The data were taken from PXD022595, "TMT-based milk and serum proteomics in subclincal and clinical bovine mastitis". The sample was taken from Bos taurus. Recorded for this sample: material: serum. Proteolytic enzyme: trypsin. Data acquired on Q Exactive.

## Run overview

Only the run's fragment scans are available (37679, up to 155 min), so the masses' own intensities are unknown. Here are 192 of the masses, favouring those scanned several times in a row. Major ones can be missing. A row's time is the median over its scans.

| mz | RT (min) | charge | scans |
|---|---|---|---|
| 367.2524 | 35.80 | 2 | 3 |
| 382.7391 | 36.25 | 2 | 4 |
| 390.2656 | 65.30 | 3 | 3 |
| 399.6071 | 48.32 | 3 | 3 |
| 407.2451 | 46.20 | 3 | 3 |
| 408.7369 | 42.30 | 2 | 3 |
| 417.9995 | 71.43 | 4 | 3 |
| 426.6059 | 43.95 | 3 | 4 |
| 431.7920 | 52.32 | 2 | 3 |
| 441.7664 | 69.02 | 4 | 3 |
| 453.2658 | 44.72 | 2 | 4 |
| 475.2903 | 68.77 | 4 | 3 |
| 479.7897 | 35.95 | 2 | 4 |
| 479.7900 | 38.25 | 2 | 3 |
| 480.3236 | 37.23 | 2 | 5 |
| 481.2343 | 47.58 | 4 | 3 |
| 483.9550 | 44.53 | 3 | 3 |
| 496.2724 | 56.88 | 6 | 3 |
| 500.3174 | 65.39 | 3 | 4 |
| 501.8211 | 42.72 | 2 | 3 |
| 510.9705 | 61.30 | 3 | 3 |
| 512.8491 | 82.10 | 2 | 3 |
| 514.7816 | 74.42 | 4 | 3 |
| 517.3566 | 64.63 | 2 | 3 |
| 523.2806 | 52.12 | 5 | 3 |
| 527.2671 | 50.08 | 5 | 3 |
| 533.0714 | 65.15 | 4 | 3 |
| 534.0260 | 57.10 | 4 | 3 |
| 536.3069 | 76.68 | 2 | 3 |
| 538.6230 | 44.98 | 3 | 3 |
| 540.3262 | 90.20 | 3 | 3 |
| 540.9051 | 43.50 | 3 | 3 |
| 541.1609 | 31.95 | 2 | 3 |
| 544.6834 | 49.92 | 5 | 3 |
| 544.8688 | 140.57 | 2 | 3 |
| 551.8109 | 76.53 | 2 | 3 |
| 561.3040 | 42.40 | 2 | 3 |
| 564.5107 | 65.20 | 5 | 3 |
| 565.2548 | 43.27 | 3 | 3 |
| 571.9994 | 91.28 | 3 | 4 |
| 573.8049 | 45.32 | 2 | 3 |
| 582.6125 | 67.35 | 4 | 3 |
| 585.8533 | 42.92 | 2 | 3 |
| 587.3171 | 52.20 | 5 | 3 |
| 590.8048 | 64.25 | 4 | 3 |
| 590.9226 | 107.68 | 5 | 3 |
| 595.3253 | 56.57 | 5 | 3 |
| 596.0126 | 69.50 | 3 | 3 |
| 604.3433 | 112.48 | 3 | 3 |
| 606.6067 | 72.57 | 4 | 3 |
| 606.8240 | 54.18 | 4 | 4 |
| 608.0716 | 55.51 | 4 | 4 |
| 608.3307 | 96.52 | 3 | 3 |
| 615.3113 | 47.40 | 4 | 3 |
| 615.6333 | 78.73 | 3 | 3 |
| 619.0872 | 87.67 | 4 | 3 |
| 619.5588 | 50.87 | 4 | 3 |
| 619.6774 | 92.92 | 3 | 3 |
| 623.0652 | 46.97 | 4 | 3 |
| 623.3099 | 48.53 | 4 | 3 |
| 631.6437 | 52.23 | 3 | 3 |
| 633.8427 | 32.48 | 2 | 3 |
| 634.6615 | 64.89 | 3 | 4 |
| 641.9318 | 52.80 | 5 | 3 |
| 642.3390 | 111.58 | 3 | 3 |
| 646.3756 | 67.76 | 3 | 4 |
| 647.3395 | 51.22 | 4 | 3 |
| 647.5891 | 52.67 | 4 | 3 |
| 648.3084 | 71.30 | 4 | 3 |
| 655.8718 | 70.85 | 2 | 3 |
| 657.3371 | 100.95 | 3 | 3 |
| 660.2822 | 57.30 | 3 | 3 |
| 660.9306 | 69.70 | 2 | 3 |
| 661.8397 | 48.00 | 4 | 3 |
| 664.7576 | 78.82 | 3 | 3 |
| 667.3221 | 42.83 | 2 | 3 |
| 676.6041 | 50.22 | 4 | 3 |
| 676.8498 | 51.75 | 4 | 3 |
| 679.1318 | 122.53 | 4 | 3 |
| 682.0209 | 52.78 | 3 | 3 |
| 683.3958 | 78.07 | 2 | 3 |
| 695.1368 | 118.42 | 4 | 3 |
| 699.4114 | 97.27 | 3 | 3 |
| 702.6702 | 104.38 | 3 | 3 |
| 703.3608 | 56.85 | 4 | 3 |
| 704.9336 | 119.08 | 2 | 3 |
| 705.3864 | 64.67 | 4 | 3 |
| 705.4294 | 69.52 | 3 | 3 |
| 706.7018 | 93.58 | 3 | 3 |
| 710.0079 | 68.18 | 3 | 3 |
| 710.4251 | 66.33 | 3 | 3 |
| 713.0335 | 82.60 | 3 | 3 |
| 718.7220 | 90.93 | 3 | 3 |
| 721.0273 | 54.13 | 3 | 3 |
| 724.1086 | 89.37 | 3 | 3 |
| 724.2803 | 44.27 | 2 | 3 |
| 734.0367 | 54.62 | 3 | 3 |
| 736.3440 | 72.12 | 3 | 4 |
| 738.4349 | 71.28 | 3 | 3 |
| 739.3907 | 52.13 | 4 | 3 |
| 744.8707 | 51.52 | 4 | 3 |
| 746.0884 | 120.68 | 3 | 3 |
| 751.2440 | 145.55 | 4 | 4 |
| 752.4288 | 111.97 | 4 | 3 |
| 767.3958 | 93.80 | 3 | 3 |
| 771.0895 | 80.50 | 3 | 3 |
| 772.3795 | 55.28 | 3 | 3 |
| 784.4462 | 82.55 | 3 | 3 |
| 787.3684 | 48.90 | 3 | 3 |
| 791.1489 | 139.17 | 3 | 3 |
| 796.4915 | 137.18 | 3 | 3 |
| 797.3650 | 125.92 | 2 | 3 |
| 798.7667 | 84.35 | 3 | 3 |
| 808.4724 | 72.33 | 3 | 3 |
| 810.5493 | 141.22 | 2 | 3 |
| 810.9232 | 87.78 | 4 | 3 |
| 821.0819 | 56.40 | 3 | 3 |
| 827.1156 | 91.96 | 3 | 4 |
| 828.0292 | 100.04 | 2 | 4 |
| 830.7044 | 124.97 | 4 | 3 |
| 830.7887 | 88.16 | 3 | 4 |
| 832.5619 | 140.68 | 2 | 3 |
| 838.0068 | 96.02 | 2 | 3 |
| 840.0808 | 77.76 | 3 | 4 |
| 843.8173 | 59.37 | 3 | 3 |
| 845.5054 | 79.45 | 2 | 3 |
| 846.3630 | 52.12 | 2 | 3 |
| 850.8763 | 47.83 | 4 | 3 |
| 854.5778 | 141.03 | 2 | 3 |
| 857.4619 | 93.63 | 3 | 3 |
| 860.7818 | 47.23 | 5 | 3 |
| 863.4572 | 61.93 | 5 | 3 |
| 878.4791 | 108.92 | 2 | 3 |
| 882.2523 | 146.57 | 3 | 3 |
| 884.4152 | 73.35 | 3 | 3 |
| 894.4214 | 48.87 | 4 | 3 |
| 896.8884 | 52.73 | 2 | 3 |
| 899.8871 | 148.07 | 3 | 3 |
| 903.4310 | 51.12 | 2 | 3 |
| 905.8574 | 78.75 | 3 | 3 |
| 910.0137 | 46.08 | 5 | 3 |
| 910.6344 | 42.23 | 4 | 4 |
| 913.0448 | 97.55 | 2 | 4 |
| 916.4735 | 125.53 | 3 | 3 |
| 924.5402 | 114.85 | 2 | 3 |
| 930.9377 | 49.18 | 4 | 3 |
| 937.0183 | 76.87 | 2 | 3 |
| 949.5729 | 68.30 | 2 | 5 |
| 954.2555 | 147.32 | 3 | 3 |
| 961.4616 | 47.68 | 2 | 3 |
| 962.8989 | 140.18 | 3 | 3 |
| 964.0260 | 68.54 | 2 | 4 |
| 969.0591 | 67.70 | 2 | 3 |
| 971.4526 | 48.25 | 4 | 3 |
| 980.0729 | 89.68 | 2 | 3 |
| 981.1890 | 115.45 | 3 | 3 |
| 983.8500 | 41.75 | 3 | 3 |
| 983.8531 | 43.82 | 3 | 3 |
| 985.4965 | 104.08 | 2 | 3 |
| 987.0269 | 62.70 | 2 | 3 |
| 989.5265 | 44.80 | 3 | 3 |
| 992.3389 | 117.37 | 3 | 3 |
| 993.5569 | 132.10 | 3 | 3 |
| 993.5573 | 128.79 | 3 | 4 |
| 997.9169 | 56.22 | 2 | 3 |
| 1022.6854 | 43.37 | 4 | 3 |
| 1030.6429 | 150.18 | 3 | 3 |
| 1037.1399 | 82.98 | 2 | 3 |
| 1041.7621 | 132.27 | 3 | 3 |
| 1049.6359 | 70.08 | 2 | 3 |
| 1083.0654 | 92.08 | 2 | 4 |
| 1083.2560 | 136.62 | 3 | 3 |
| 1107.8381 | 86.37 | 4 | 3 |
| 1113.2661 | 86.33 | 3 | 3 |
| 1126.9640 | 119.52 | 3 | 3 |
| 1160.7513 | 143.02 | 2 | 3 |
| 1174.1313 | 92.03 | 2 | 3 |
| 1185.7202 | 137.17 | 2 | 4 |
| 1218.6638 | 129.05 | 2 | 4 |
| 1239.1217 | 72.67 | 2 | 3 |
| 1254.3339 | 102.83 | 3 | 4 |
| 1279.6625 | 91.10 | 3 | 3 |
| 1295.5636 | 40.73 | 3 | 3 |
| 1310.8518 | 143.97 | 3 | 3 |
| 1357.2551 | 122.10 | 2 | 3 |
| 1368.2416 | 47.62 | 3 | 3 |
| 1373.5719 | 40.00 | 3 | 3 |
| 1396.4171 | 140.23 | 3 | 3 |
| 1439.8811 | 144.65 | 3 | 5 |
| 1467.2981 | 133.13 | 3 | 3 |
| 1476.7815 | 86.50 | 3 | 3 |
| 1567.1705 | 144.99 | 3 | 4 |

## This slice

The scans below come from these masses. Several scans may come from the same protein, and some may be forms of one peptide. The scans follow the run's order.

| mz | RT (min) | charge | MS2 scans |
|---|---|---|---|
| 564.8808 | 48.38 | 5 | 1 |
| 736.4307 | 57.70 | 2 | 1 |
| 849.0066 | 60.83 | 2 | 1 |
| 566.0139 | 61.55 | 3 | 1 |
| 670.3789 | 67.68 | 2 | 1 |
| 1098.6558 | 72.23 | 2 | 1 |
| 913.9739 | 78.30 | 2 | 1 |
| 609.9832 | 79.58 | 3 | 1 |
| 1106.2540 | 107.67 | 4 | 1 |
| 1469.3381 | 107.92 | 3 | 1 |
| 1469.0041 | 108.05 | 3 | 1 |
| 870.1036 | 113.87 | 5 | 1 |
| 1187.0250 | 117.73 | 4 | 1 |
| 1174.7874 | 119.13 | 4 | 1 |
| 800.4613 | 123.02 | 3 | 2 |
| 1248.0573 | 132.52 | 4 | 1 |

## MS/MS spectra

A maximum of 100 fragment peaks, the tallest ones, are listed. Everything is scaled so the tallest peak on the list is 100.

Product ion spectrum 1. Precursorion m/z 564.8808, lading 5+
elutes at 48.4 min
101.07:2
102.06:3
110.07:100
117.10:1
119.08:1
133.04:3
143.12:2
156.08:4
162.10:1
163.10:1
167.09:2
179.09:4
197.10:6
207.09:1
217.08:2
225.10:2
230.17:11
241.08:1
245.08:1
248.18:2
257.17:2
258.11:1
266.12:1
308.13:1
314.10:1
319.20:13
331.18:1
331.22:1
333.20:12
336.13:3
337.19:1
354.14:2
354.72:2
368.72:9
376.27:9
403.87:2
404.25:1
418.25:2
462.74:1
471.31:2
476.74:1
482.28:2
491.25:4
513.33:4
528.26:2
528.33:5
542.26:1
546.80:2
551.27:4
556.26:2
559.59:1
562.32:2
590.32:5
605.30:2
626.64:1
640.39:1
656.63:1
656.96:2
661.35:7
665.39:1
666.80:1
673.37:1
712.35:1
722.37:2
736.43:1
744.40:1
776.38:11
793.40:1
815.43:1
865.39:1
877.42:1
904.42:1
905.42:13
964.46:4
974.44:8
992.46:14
Peaks accounted for: immonium Q (101.07); immonium E (102.06); immonium H (110.07); immonium C(cam) (133.04); internal SH-CO (197.10); internal SH-H2O (207.09); internal TD (217.08); internal SH (225.10); cleaved tag (230.17); y2^2 (257.17); internal QE (258.11); internal HQ (266.12); b4^2 (333.20); y3^2 (337.19); b5^2 (368.72); y1 (376.27); y8^3 (403.87); b6^2 (418.25); b2 (471.31); b7^2 (482.28); y2 (513.33); y7-NH3^2 (528.26); b3 (528.33); b8^2 (546.80); y8^2 (605.30); b4 (665.39); y3 (673.37); b11^2 (712.35); b5 (736.43); y4 (744.40)
Call: (+229.16)-LQGHAVQETDDTSHQEAAC(+57.02)HK(+229.16)
Probability: 0.99

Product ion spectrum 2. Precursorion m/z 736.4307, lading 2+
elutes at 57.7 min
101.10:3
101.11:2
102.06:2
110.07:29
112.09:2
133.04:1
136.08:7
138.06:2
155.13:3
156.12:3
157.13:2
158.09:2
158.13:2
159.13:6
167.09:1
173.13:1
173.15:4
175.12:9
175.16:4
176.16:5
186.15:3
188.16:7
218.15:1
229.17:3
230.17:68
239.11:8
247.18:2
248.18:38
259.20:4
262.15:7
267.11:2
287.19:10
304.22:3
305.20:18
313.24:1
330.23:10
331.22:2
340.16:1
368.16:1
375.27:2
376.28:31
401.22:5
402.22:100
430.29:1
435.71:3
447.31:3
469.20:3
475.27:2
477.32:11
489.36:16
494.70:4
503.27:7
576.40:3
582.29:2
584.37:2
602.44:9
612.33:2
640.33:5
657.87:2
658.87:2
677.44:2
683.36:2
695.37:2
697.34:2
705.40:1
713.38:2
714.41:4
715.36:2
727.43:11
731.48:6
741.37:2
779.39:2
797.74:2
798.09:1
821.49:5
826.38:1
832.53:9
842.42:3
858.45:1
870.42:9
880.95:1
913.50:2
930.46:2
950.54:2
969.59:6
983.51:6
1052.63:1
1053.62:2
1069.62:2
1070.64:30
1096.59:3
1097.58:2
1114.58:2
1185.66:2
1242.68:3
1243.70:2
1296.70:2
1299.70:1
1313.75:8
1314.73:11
Peaks accounted for: immonium E (102.06); immonium H (110.07); cleaved tag (230.17); internal TH (239.11); a1 (259.20); b1 (287.19); internal THT (340.16); internal HTE (368.16); y1 (376.28); b2 (402.22); b6^2 (435.71); internal THTE (469.20); a3 (475.27); y2 (489.36); b3 (503.27); y3 (602.44); b4 (640.33); a5 (713.38); prec-H2O^2 (727.43); y4 (731.48); b5 (741.37); y5 (832.53); a6 (842.42); b6 (870.42); y6 (969.59); b7 (983.51); y7-H2O (1052.63); y7-NH3 (1053.62); y7 (1070.64); b8 (1096.59); y8 (1185.66)
Call: (+229.16)-GN(+0.98)THTEILK(+229.16)
Probability: 0.99

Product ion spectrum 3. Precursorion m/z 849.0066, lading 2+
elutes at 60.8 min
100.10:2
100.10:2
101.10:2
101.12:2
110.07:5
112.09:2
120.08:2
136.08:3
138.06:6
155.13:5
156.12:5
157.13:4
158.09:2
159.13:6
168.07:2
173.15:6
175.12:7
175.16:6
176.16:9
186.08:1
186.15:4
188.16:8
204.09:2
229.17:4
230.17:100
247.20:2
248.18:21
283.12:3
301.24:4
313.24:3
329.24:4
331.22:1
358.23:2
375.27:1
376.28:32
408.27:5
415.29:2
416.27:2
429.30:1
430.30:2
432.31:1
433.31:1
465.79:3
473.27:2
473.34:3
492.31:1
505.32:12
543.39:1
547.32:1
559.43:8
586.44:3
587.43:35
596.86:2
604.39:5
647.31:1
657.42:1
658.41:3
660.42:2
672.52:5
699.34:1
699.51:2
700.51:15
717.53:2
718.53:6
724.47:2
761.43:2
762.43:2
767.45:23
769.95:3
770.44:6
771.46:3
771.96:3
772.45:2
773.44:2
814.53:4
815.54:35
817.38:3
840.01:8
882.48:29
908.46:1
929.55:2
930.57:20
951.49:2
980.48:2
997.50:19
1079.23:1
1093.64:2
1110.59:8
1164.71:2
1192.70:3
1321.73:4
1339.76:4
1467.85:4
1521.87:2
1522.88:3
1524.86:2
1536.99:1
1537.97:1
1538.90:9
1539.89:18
Peaks accounted for: immonium Y (136.08); cleaved tag (230.17); y1 (376.28); b4^2 (465.79); y2 (505.32); b5^2 (547.32); a1 (559.43); b1 (587.43); b6^2 (596.86); y3 (604.39); a2 (672.52); b2 (700.51); y4 (767.45); b3 (815.54); prec-H2O^2 (840.01); y5 (882.48); b4 (930.57); y6-NH3 (980.48); y6 (997.50); y7 (1110.59); a6 (1164.71); b6 (1192.70); b7 (1321.73)
Call: (+229.16)-K(+229.16)IN(+0.98)DYVEK(+229.16)
Probability: 0.99

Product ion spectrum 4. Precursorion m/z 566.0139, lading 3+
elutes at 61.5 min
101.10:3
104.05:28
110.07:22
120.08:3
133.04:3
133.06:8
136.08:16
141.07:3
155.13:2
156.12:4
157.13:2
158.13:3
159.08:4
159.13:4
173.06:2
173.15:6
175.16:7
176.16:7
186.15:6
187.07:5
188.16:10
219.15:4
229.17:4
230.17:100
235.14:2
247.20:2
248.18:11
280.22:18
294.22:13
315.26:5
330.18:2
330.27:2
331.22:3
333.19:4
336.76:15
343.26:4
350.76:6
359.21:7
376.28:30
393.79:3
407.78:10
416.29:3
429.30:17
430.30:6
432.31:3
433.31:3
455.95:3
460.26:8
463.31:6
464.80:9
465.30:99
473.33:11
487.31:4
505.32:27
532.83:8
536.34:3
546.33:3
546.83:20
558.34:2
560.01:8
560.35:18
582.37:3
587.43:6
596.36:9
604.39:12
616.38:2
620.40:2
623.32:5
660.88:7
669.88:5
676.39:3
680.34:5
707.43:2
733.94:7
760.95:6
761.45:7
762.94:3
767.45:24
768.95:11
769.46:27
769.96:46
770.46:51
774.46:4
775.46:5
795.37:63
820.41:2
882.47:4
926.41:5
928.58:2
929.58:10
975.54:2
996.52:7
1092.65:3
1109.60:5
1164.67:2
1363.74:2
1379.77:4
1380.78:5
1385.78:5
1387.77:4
Relative to scan 3, this peptide measures about 0.98 Da lighter. Recurring here: that scan's b1, y1, y2, y3, y4 and y5. Moved by the same mass, divided by the ion's charge: scan 3's b4 to 929.58, b4^2 to 465.30, b5^2 to 546.83, b6^2 to 596.36, y6 to 996.52.
Peaks accounted for: immonium Y (136.08); cleaved tag (230.17); b1^2 (294.22); b2^2 (350.76); y1 (376.28); b3^2 (407.78); b4^2 (465.30); y2-H2O (487.31); y2 (505.32); b5^2 (546.83); prec-H2O^3 (560.01); b1 (587.43); b6^2 (596.36); y3 (604.39); b7^2 (660.88); y4 (767.45); y5 (882.47); b4 (929.58); y6 (996.52); b5 (1092.65); y7 (1109.60)
Call: (+229.16)-K(+229.16)INDYVEK(+229.16)
Probability: 0.99

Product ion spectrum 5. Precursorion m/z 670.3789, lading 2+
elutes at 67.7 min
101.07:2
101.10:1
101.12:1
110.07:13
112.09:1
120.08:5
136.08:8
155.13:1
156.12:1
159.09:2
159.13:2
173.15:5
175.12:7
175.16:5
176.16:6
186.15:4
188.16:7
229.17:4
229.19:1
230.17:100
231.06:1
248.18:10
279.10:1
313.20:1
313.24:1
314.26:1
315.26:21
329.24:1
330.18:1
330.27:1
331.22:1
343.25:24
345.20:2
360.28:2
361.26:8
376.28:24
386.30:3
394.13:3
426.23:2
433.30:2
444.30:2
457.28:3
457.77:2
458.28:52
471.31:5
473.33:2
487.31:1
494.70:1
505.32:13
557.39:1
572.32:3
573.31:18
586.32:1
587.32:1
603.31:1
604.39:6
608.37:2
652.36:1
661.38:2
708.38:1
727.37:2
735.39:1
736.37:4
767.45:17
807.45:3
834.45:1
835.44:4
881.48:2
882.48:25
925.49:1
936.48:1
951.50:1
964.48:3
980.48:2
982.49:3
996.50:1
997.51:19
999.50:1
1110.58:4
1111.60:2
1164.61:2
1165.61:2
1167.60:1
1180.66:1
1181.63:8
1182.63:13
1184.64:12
Relative to scan 3, this peptide measures about 357.26 Da lighter. Recurring here: scan 3's y1, y2, y3, y4, y5 and y6. Shifted by that mass: that scan's b2 to 343.25 (b1 here), b3 to 458.28 (b2 here), b4 to 573.31 (b3 here), b6 to 835.44 (b5 here), b7 to 964.48 (b6 here).
Peaks accounted for: immonium Y (136.08); cleaved tag (230.17); internal N(+0.98)D (231.06); internal DY (279.10); a1 (315.26); b1 (343.25); y1 (376.28); internal N(+0.98)DY (394.13); b2 (458.28); y2-H2O (487.31); y2 (505.32); b3 (573.31); y3 (604.39); prec-H2O^2 (661.38); a4 (708.38); b4 (736.37); y4 (767.45); a5 (807.45); b5 (835.44); y5 (882.48); b6 (964.48); y6-NH3 (980.48); y6 (997.51)
Call: (+229.16)-IN(+0.98)DYVEK(+229.16)
Probability: 0.99

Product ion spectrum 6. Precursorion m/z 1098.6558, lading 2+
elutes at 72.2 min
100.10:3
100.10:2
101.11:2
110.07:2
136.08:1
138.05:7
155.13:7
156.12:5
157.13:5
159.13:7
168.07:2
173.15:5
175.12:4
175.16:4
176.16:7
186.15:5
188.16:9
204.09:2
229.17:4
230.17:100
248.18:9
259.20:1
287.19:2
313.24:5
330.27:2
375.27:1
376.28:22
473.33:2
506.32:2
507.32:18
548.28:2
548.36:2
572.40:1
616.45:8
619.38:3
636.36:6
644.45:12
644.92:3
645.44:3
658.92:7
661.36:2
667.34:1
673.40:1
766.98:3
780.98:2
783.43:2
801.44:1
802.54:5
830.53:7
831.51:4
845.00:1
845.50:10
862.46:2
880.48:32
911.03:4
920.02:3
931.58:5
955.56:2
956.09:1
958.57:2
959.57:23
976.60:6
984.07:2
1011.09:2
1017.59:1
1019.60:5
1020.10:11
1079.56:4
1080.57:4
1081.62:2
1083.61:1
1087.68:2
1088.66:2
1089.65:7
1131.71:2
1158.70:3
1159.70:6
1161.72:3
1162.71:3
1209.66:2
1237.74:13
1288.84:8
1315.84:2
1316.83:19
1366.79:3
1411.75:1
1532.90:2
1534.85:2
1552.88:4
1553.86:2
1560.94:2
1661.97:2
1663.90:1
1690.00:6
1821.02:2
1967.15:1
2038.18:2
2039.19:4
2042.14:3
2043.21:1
Peaks accounted for: cleaved tag (230.17); a1 (259.20); b1 (287.19); y1 (376.28); y2 (507.32); a2 (616.45); y6^2 (619.38); y3 (636.36); b2 (644.45); b5^2 (658.92); b7^2 (780.98); y4 (783.43); a3 (802.54); b3 (830.53); b8^2 (845.50); y5-H2O (862.46); y5 (880.48); b9^2 (911.03); a4 (931.58); y9^2 (955.56); b4 (959.57); prec-H2O^2 (1089.65); y6 (1237.74); a5 (1288.84); b5 (1316.83); y7 (1366.79); y8-H2O (1534.85); y8 (1552.88); b7 (1560.94); b8 (1690.00); b9 (1821.02)
Call: (+229.16)-GK(+229.16)WEK(+229.16)PFEMK(+229.16)
Probability: 0.99

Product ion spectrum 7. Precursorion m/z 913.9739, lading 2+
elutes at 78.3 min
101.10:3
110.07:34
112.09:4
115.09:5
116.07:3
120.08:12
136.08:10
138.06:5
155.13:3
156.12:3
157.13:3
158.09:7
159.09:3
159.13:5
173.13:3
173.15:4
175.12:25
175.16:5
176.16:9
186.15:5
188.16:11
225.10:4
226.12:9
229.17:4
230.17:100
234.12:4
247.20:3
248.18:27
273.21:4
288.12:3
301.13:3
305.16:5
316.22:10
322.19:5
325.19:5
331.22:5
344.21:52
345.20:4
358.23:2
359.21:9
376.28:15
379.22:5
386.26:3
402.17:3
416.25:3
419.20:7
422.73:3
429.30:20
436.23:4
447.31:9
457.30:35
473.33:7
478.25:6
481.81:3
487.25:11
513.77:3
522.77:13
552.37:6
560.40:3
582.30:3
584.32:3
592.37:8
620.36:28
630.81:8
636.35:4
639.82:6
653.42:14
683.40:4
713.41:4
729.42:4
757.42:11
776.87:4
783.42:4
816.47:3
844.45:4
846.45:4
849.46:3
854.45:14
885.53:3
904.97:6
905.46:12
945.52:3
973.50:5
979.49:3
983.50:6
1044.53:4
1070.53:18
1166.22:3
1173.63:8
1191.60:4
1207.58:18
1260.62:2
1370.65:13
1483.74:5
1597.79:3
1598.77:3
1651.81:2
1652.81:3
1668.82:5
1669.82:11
Peaks accounted for: immonium H (110.07); immonium R-NH3 (112.09); immonium F (120.08); immonium Y (136.08); y1-NH3 (158.09); y1 (175.12); internal HS (225.10); cleaved tag (230.17); internal YH (301.13); y2-NH3 (305.16); a1 (316.22); y2 (322.19); b1 (344.21); y3-NH3 (419.20); a2 (429.30); y3 (436.23); b2 (457.30); b6-H2O^2 (478.25); b6^2 (487.25); b7-H2O^2 (513.77); b7^2 (522.77); a3 (592.37); b3 (620.36); b9-H2O^2 (630.81); y5 (636.35); b9^2 (639.82); a4 (729.42); b4 (757.42); y6 (783.42); b5 (844.45); y7 (854.45); prec-H2O^2 (904.97); prec-NH3^2 (905.46); b6 (973.50); y8 (983.50); b7 (1044.53); y9 (1070.53); b8 (1191.60); y10 (1207.58); b9-H2O (1260.62); y11 (1370.65); y12 (1483.74)
Call: (+229.16)-NLYHSEAFSINFR
Probability: 0.99

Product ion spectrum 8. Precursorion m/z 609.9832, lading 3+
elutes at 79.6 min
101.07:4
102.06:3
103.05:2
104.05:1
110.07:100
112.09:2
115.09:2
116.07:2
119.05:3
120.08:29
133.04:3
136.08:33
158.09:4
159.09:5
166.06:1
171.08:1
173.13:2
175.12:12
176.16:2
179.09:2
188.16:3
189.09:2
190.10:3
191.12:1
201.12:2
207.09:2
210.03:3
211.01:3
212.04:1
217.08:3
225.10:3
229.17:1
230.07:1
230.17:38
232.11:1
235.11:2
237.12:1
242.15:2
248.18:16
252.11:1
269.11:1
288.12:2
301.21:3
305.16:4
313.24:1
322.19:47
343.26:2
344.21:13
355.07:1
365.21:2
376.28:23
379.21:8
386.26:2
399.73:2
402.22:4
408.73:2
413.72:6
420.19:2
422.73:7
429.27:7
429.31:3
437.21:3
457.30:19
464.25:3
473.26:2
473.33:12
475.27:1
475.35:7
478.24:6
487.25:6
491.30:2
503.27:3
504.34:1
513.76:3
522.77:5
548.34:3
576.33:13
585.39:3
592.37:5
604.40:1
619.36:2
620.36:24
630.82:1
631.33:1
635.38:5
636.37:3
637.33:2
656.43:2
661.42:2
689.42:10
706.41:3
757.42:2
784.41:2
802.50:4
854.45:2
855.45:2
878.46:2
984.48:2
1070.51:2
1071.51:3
Against scan 7, the neutral mass is about 0.99 Da heavier. The peaks in common include that scan's b1, b2, b3, b4, b6^2, b7^2, y1 and y2. Moved by the same mass: that scan's y3 to 437.21, y6 to 784.41, y8 to 984.48, y9 to 1071.51.
Peaks accounted for: immonium E (102.06); immonium H (110.07); immonium R-NH3 (112.09); immonium F (120.08); immonium Y (136.08); y1-NH3 (158.09); internal SI-CO (173.13); y1 (175.12); internal SE-CO (189.09); internal SI (201.12); internal HS-H2O (207.09); internal SE (217.08); internal HS (225.10); cleaved tag (230.17); internal FS (235.11); y2-NH3 (305.16); y2 (322.19); b1 (344.21); b4^2 (379.21); b5-H2O^2 (413.72); y3-NH3 (420.19); b5^2 (422.73); y3 (437.21); b2 (457.30); b6-H2O^2 (478.24); b6^2 (487.25); b7-H2O^2 (513.76); b7^2 (522.77); a3 (592.37); b3 (620.36); b9-H2O^2 (630.82); y5 (637.33); b4 (757.42); y6 (784.41); y8 (984.48); y9 (1071.51)
Call: (+229.16)-NLYHSEAFSIN(+0.98)FR
Probability: 0.99

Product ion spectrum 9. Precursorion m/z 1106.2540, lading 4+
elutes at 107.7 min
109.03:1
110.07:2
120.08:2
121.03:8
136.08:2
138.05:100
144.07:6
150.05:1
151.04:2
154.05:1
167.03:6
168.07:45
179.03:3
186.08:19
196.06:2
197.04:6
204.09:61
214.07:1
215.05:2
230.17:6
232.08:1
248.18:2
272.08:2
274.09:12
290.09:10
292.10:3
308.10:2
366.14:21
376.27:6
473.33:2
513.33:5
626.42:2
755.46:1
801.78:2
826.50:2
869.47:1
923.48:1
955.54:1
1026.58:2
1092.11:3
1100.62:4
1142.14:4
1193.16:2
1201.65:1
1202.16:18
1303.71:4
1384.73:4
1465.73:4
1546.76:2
Peaks accounted for: immonium H (110.07); immonium F (120.08); HexNAc fragment (138.05); HexNAc fragment (144.07); HexNAc-2H2O (168.07); HexNAc-H2O (186.08); HexNAc (204.09); cleaved tag (230.17); NeuAc-H2O (274.09); NeuGc-H2O (290.09); NeuAc (292.10); NeuGc (308.10); HexHexNAc (366.14); y1 (376.27); y2 (513.33); y3 (626.42); y4 (755.46); Y1^3 (801.78); y5 (826.50); Y2^3 (869.47); Y3^3 (923.48); y6 (955.54); y7 (1026.58); Y0^2 (1100.62); Y1^2 (1202.16); Y2^2 (1303.71); Y3^2 (1384.73)
Call: (+229.16)-GLGFN(+2220.77)LTELAEAEIHK(+229.16) at M+1
Probability: 0.90

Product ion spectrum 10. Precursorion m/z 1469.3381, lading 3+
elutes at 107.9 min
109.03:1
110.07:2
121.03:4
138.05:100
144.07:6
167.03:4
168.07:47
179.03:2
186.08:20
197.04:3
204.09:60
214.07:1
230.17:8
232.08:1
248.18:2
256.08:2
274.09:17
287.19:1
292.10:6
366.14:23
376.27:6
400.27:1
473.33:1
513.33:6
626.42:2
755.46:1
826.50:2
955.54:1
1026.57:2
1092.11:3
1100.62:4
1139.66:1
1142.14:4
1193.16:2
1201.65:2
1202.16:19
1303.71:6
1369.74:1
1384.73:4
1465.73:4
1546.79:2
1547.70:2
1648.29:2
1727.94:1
Peaks accounted for: immonium H (110.07); HexNAc fragment (138.05); HexNAc fragment (144.07); HexNAc-2H2O (168.07); HexNAc-H2O (186.08); HexNAc (204.09); cleaved tag (230.17); NeuAc-H2O (274.09); b1 (287.19); NeuAc (292.10); HexHexNAc (366.14); y1 (376.27); b2 (400.27); y2 (513.33); y3 (626.42); y4 (755.46); y5 (826.50); y6 (955.54); y7 (1026.57); Y0^2 (1100.62); y8 (1139.66); Y1^2 (1202.16); Y2^2 (1303.71); y10 (1369.74); Y3^2 (1384.73); Y4^2 (1465.73); Y5^2 (1546.79)
Call: (+229.16)-GLGFN(+2204.77)LTELAEAEIHK(+229.16) at M+1
Probability: 0.90

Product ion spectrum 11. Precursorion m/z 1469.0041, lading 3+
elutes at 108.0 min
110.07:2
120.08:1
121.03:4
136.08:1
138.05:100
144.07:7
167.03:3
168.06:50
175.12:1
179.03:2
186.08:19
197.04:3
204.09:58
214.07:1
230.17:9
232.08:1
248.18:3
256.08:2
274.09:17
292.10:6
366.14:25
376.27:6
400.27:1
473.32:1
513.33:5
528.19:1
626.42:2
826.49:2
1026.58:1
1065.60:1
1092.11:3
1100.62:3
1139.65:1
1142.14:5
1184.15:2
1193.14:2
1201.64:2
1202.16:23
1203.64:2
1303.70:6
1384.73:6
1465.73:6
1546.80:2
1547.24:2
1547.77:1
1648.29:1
Peaks accounted for: immonium H (110.07); immonium F (120.08); HexNAc fragment (138.05); HexNAc fragment (144.07); HexNAc-2H2O (168.06); HexNAc-H2O (186.08); HexNAc (204.09); cleaved tag (230.17); NeuAc-H2O (274.09); NeuAc (292.10); HexHexNAc (366.14); y1 (376.27); b2 (400.27); y2 (513.33); Hex2HexNAc (528.19); y3 (626.42); y5 (826.49); y7 (1026.58); Y0^2 (1100.62); Y1^2 (1202.16); Y2^2 (1303.70); Y3^2 (1384.73)
Call: (+229.16)-GLGFN(+2204.77)LTELAEAEIHK(+229.16)
Probability: 0.90

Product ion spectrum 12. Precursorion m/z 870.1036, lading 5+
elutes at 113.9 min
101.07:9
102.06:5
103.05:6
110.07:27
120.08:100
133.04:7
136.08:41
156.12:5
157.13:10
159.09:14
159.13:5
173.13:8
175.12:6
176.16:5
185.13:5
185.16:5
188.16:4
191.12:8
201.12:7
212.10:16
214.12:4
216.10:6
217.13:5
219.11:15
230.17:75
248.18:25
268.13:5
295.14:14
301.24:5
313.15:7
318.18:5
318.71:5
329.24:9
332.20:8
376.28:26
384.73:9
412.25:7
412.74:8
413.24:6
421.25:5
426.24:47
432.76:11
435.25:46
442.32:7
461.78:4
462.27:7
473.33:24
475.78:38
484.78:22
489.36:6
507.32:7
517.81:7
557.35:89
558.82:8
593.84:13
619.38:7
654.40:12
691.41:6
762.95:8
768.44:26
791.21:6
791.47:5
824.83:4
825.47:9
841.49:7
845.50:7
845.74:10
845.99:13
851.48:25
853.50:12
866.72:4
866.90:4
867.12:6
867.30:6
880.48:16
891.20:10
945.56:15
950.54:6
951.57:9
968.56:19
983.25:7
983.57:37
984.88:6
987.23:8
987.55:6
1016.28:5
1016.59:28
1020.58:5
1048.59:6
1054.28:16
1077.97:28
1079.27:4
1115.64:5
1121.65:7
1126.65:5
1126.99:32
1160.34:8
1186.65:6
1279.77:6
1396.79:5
Against scan 6, the neutral mass is about 2150.18 Da heavier. Shared peaks include that scan's y1, y2, y5 and y6^2.
Peaks accounted for: immonium E (102.06); immonium F (120.08); immonium Y (136.08); internal AL-CO (157.13); immonium W (159.09); internal TV-CO (173.13); internal AL (185.13); internal FA-CO (191.12); internal TV (201.12); internal PN (212.10); internal VN (214.12); internal NT (216.10); internal FA (219.11); cleaved tag (230.17); internal PNT-H2O (295.14); a1 (301.24); internal PNT (313.15); internal VFA (318.18); b1 (329.24); internal FAL (332.20); y1 (376.28); b2 (442.32); y2 (507.32); b3 (557.35); y6^2 (619.38); b4 (654.40); b5 (768.44); b6-H2O (851.48); y13^3 (853.50); y5 (880.48); y14^3 (891.20); y15^3 (945.56); b7-H2O (950.54); b7 (968.56); y16^3 (983.57); y17^3 (1016.59); y18^3 (1054.28); y19^3 (1077.97); b8 (1115.64); y20^3 (1126.99); b9 (1186.65); y13^2 (1279.77)
Call: (+229.16)-VLDPNTVFALVNYISFK(+229.16)GK(+229.16)WEK(+229.16)PFEMK(+229.16)
Probability: 0.99

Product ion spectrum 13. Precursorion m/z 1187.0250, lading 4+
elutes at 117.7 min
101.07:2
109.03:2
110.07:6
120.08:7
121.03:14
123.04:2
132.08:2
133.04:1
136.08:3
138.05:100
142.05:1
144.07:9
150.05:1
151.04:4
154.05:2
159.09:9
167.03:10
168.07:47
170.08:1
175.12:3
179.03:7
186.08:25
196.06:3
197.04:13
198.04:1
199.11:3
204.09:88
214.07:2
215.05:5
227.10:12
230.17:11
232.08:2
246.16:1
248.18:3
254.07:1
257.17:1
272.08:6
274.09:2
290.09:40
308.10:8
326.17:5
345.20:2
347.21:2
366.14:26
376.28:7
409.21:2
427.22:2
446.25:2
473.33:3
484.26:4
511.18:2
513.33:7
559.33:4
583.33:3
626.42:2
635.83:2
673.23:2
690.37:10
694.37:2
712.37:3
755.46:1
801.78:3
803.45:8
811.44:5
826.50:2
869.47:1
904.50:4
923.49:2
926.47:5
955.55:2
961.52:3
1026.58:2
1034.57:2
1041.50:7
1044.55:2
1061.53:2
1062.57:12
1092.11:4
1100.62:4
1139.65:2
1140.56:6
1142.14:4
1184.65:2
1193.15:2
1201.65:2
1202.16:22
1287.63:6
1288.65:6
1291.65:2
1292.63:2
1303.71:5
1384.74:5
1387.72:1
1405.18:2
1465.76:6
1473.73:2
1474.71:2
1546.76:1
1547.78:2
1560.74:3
Peaks accounted for: immonium H (110.07); immonium F (120.08); HexNAc fragment (138.05); HexNAc fragment (144.07); HexNAc-2H2O (168.07); HexNAc-H2O (186.08); HexNAc (204.09); cleaved tag (230.17); y2^2 (257.17); NeuGc-H2O (290.09); NeuGc (308.10); HexHexNAc (366.14); y1 (376.28); y2 (513.33); y3 (626.42); y4 (755.46); Y1^3 (801.78); y5 (826.50); Y2^3 (869.47); Y3^3 (923.49); y6 (955.55); y7 (1026.58); b8-NH3 (1044.55); Y0^2 (1100.62); Y1^2 (1202.16); Y2^2 (1303.71); Y3^2 (1384.74); Y4^2 (1465.76)
Call: (+229.16)-GLGFN(+2543.85)LTELAEAEIHK(+229.16) at M+1
Probability: 0.90

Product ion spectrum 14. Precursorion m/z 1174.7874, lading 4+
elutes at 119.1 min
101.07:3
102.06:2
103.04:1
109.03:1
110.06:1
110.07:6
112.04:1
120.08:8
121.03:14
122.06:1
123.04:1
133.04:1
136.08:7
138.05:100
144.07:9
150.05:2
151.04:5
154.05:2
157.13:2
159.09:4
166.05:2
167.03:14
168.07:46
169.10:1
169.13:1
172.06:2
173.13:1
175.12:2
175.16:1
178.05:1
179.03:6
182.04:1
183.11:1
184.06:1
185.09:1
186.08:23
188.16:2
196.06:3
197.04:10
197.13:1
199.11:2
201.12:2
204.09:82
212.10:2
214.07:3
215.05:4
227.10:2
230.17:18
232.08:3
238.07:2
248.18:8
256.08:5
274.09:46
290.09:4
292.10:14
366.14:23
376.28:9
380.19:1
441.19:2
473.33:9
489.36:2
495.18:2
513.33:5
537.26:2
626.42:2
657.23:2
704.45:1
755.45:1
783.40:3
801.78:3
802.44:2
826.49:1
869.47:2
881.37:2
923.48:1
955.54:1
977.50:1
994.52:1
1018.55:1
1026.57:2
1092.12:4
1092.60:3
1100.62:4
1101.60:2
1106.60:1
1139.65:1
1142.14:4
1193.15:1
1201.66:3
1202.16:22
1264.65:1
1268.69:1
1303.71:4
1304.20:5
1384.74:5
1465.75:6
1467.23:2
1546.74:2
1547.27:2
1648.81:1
Peaks accounted for: immonium E (102.06); immonium H (110.07); immonium F (120.08); HexNAc fragment (138.05); HexNAc fragment (144.07); HexNAc-2H2O (168.07); HexNAc-H2O (186.08); HexNAc (204.09); cleaved tag (230.17); NeuAc-H2O (274.09); NeuAc (292.10); HexHexNAc (366.14); y1 (376.28); internal EIH (380.19); y2 (513.33); y3 (626.42); HexHexNAcNeuAc (657.23); y4 (755.45); Y1^3 (801.78); y5 (826.49); Y2^3 (869.47); Y3^3 (923.48); y6 (955.54); Y4^3 (977.50); y7 (1026.57); Y0^2 (1100.62); y8 (1139.65); Y1^2 (1202.16); y9 (1268.69); Y2^2 (1303.71); Y3^2 (1384.74); Y4^2 (1465.75)
Call: (+229.16)-GLGFN(+2495.87)LTELAEAEIHK(+229.16)
Probability: 0.90

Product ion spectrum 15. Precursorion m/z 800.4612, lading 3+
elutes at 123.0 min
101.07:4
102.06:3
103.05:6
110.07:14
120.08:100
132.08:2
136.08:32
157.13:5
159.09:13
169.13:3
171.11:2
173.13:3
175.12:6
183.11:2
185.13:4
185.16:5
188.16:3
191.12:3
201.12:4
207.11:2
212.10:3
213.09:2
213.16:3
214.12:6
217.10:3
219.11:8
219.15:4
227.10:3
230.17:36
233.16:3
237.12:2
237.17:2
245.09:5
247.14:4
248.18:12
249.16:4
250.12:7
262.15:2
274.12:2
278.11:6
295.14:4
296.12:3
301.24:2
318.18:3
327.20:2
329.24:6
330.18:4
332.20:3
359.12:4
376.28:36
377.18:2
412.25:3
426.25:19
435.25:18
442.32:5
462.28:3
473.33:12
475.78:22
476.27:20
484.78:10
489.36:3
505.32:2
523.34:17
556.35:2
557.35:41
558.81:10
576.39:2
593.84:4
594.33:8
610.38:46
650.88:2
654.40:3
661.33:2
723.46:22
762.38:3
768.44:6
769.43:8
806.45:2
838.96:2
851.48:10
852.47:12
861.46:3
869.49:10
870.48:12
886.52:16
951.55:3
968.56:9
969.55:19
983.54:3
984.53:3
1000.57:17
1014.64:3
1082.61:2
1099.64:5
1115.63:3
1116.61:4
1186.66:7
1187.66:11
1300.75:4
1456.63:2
Peaks accounted for: immonium F (120.08); immonium Y (136.08); internal AL-CO (157.13); internal TV-CO (173.13); internal TV-H2O (183.11); internal AL (185.13); internal LV-CO (185.16); internal FA-CO (191.12); internal TV (201.12); internal DP (213.09); internal LV (213.16); internal VN (214.12); internal FA (219.11); internal VF-CO (219.15); cleaved tag (230.17); internal VF (247.14); internal NY-CO (250.12); internal NY (278.11); a1 (301.24); internal VFA (318.18); internal LVN (327.20); b1 (329.24); internal FAL (332.20); y1 (376.28); internal VNY (377.18); y5-NH3^2 (435.25); b2 (442.32); y2 (523.34); b3 (557.35); y3 (610.38); b4 (654.40); y4 (723.46); b5 (769.43); b6-H2O (852.47); y5-NH3 (869.49); b6 (870.48); y5 (886.52); b7 (969.55); y6-NH3 (983.54); y6 (1000.57); y7-NH3 (1082.61); y7 (1099.64); b8 (1116.61); b9 (1187.66); b10 (1300.75)
Call: (+229.16)-VLDPN(+0.98)TVFALVNYISFK(+229.16)
Probability: 0.25

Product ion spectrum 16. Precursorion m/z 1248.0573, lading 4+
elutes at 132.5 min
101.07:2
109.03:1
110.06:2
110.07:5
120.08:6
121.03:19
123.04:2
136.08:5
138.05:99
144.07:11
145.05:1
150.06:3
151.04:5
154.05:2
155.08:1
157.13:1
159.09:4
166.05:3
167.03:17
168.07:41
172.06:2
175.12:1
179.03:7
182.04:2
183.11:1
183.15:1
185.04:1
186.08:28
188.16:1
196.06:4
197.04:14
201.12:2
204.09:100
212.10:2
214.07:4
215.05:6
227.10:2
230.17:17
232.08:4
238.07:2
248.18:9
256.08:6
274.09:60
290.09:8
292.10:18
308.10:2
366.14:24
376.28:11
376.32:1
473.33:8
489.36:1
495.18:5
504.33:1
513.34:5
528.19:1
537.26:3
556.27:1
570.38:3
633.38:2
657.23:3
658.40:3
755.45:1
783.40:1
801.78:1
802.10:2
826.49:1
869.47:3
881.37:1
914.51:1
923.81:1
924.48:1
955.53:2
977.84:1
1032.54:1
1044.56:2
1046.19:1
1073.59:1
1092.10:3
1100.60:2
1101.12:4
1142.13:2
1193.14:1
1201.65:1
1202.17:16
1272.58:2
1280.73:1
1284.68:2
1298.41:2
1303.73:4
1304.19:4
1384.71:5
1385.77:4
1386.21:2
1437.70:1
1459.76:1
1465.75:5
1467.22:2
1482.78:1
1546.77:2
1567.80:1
Peaks accounted for: immonium H (110.07); immonium F (120.08); HexNAc fragment (138.05); HexNAc fragment (144.07); HexNAc-2H2O (168.07); HexNAc-H2O (186.08); HexNAc (204.09); cleaved tag (230.17); NeuAc-H2O (274.09); NeuGc-H2O (290.09); NeuAc (292.10); NeuGc (308.10); HexHexNAc (366.14); y1 (376.28); y2 (513.34); Hex2HexNAc (528.19); HexHexNAcNeuAc (657.23); y4 (755.45); Y1^3 (801.78); y5 (826.49); Y2^3 (869.47); y6 (955.53); b8-NH3 (1044.56); Y0^2 (1100.60); Y1^2 (1202.17); Y3^2 (1384.71); Y4^2 (1465.75); Y5^2 (1546.77)
Call: (+229.16)-GLGFN(+2788.98)LTELAEAEIHK(+229.16)
Probability: 0.90

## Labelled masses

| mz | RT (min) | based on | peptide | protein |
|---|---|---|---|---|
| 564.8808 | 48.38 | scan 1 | (+229.16)-LQGHAVQETDDTSHQEAAC(+57.02)HK(+229.16) | SERPINA1 |
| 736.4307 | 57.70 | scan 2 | (+229.16)-GN(+0.98)THTEILK(+229.16) | SERPINA1 |
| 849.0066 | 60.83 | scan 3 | (+229.16)-K(+229.16)IN(+0.98)DYVEK(+229.16) | SERPINA1 |
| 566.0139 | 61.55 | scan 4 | (+229.16)-K(+229.16)INDYVEK(+229.16) | SERPINA1 |
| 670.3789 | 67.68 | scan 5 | (+229.16)-IN(+0.98)DYVEK(+229.16) | SERPINA1 |
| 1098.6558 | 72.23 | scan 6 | (+229.16)-GK(+229.16)WEK(+229.16)PFEMK(+229.16) | SERPINA1 |
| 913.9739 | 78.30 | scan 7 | (+229.16)-NLYHSEAFSINFR | SERPINA1 |
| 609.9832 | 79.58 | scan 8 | (+229.16)-NLYHSEAFSIN(+0.98)FR | SERPINA1 |
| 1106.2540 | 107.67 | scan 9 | (+229.16)-GLGFN(+2220.77)LTELAEAEIHK(+229.16) at M+1 | SERPINA1 |
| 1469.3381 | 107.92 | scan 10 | (+229.16)-GLGFN(+2204.77)LTELAEAEIHK(+229.16) at M+1 | SERPINA1 |
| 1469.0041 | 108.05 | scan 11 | (+229.16)-GLGFN(+2204.77)LTELAEAEIHK(+229.16) | SERPINA1 |
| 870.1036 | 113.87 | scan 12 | (+229.16)-VLDPNTVFALVNYISFK(+229.16)GK(+229.16)WEK(+229.16)PFEMK(+229.16) | SERPINA1 |
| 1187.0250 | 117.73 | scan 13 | (+229.16)-GLGFN(+2543.85)LTELAEAEIHK(+229.16) at M+1 | SERPINA1 |
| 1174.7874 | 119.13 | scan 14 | (+229.16)-GLGFN(+2495.87)LTELAEAEIHK(+229.16) | SERPINA1 |
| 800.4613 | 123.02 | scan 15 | (+229.16)-VLDPN(+0.98)TVFALVNYISFK(+229.16) (only a guess) | SERPINA1, if the peptide is right |
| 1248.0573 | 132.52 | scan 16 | (+229.16)-GLGFN(+2788.98)LTELAEAEIHK(+229.16) | SERPINA1 |

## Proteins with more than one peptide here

- Scans 1, 2, 3, 4, 5, 6, 7, 8, 9, 10, 11, 12, 13, 14 and 16: 8 peptides of Alpha-1-antiproteinase (SERPINA1, P34955). These scans cover residues 27-47, 92-116, 158-170, 178-185 and 197-223 of its 416 residues. Scan 15 may belong here too.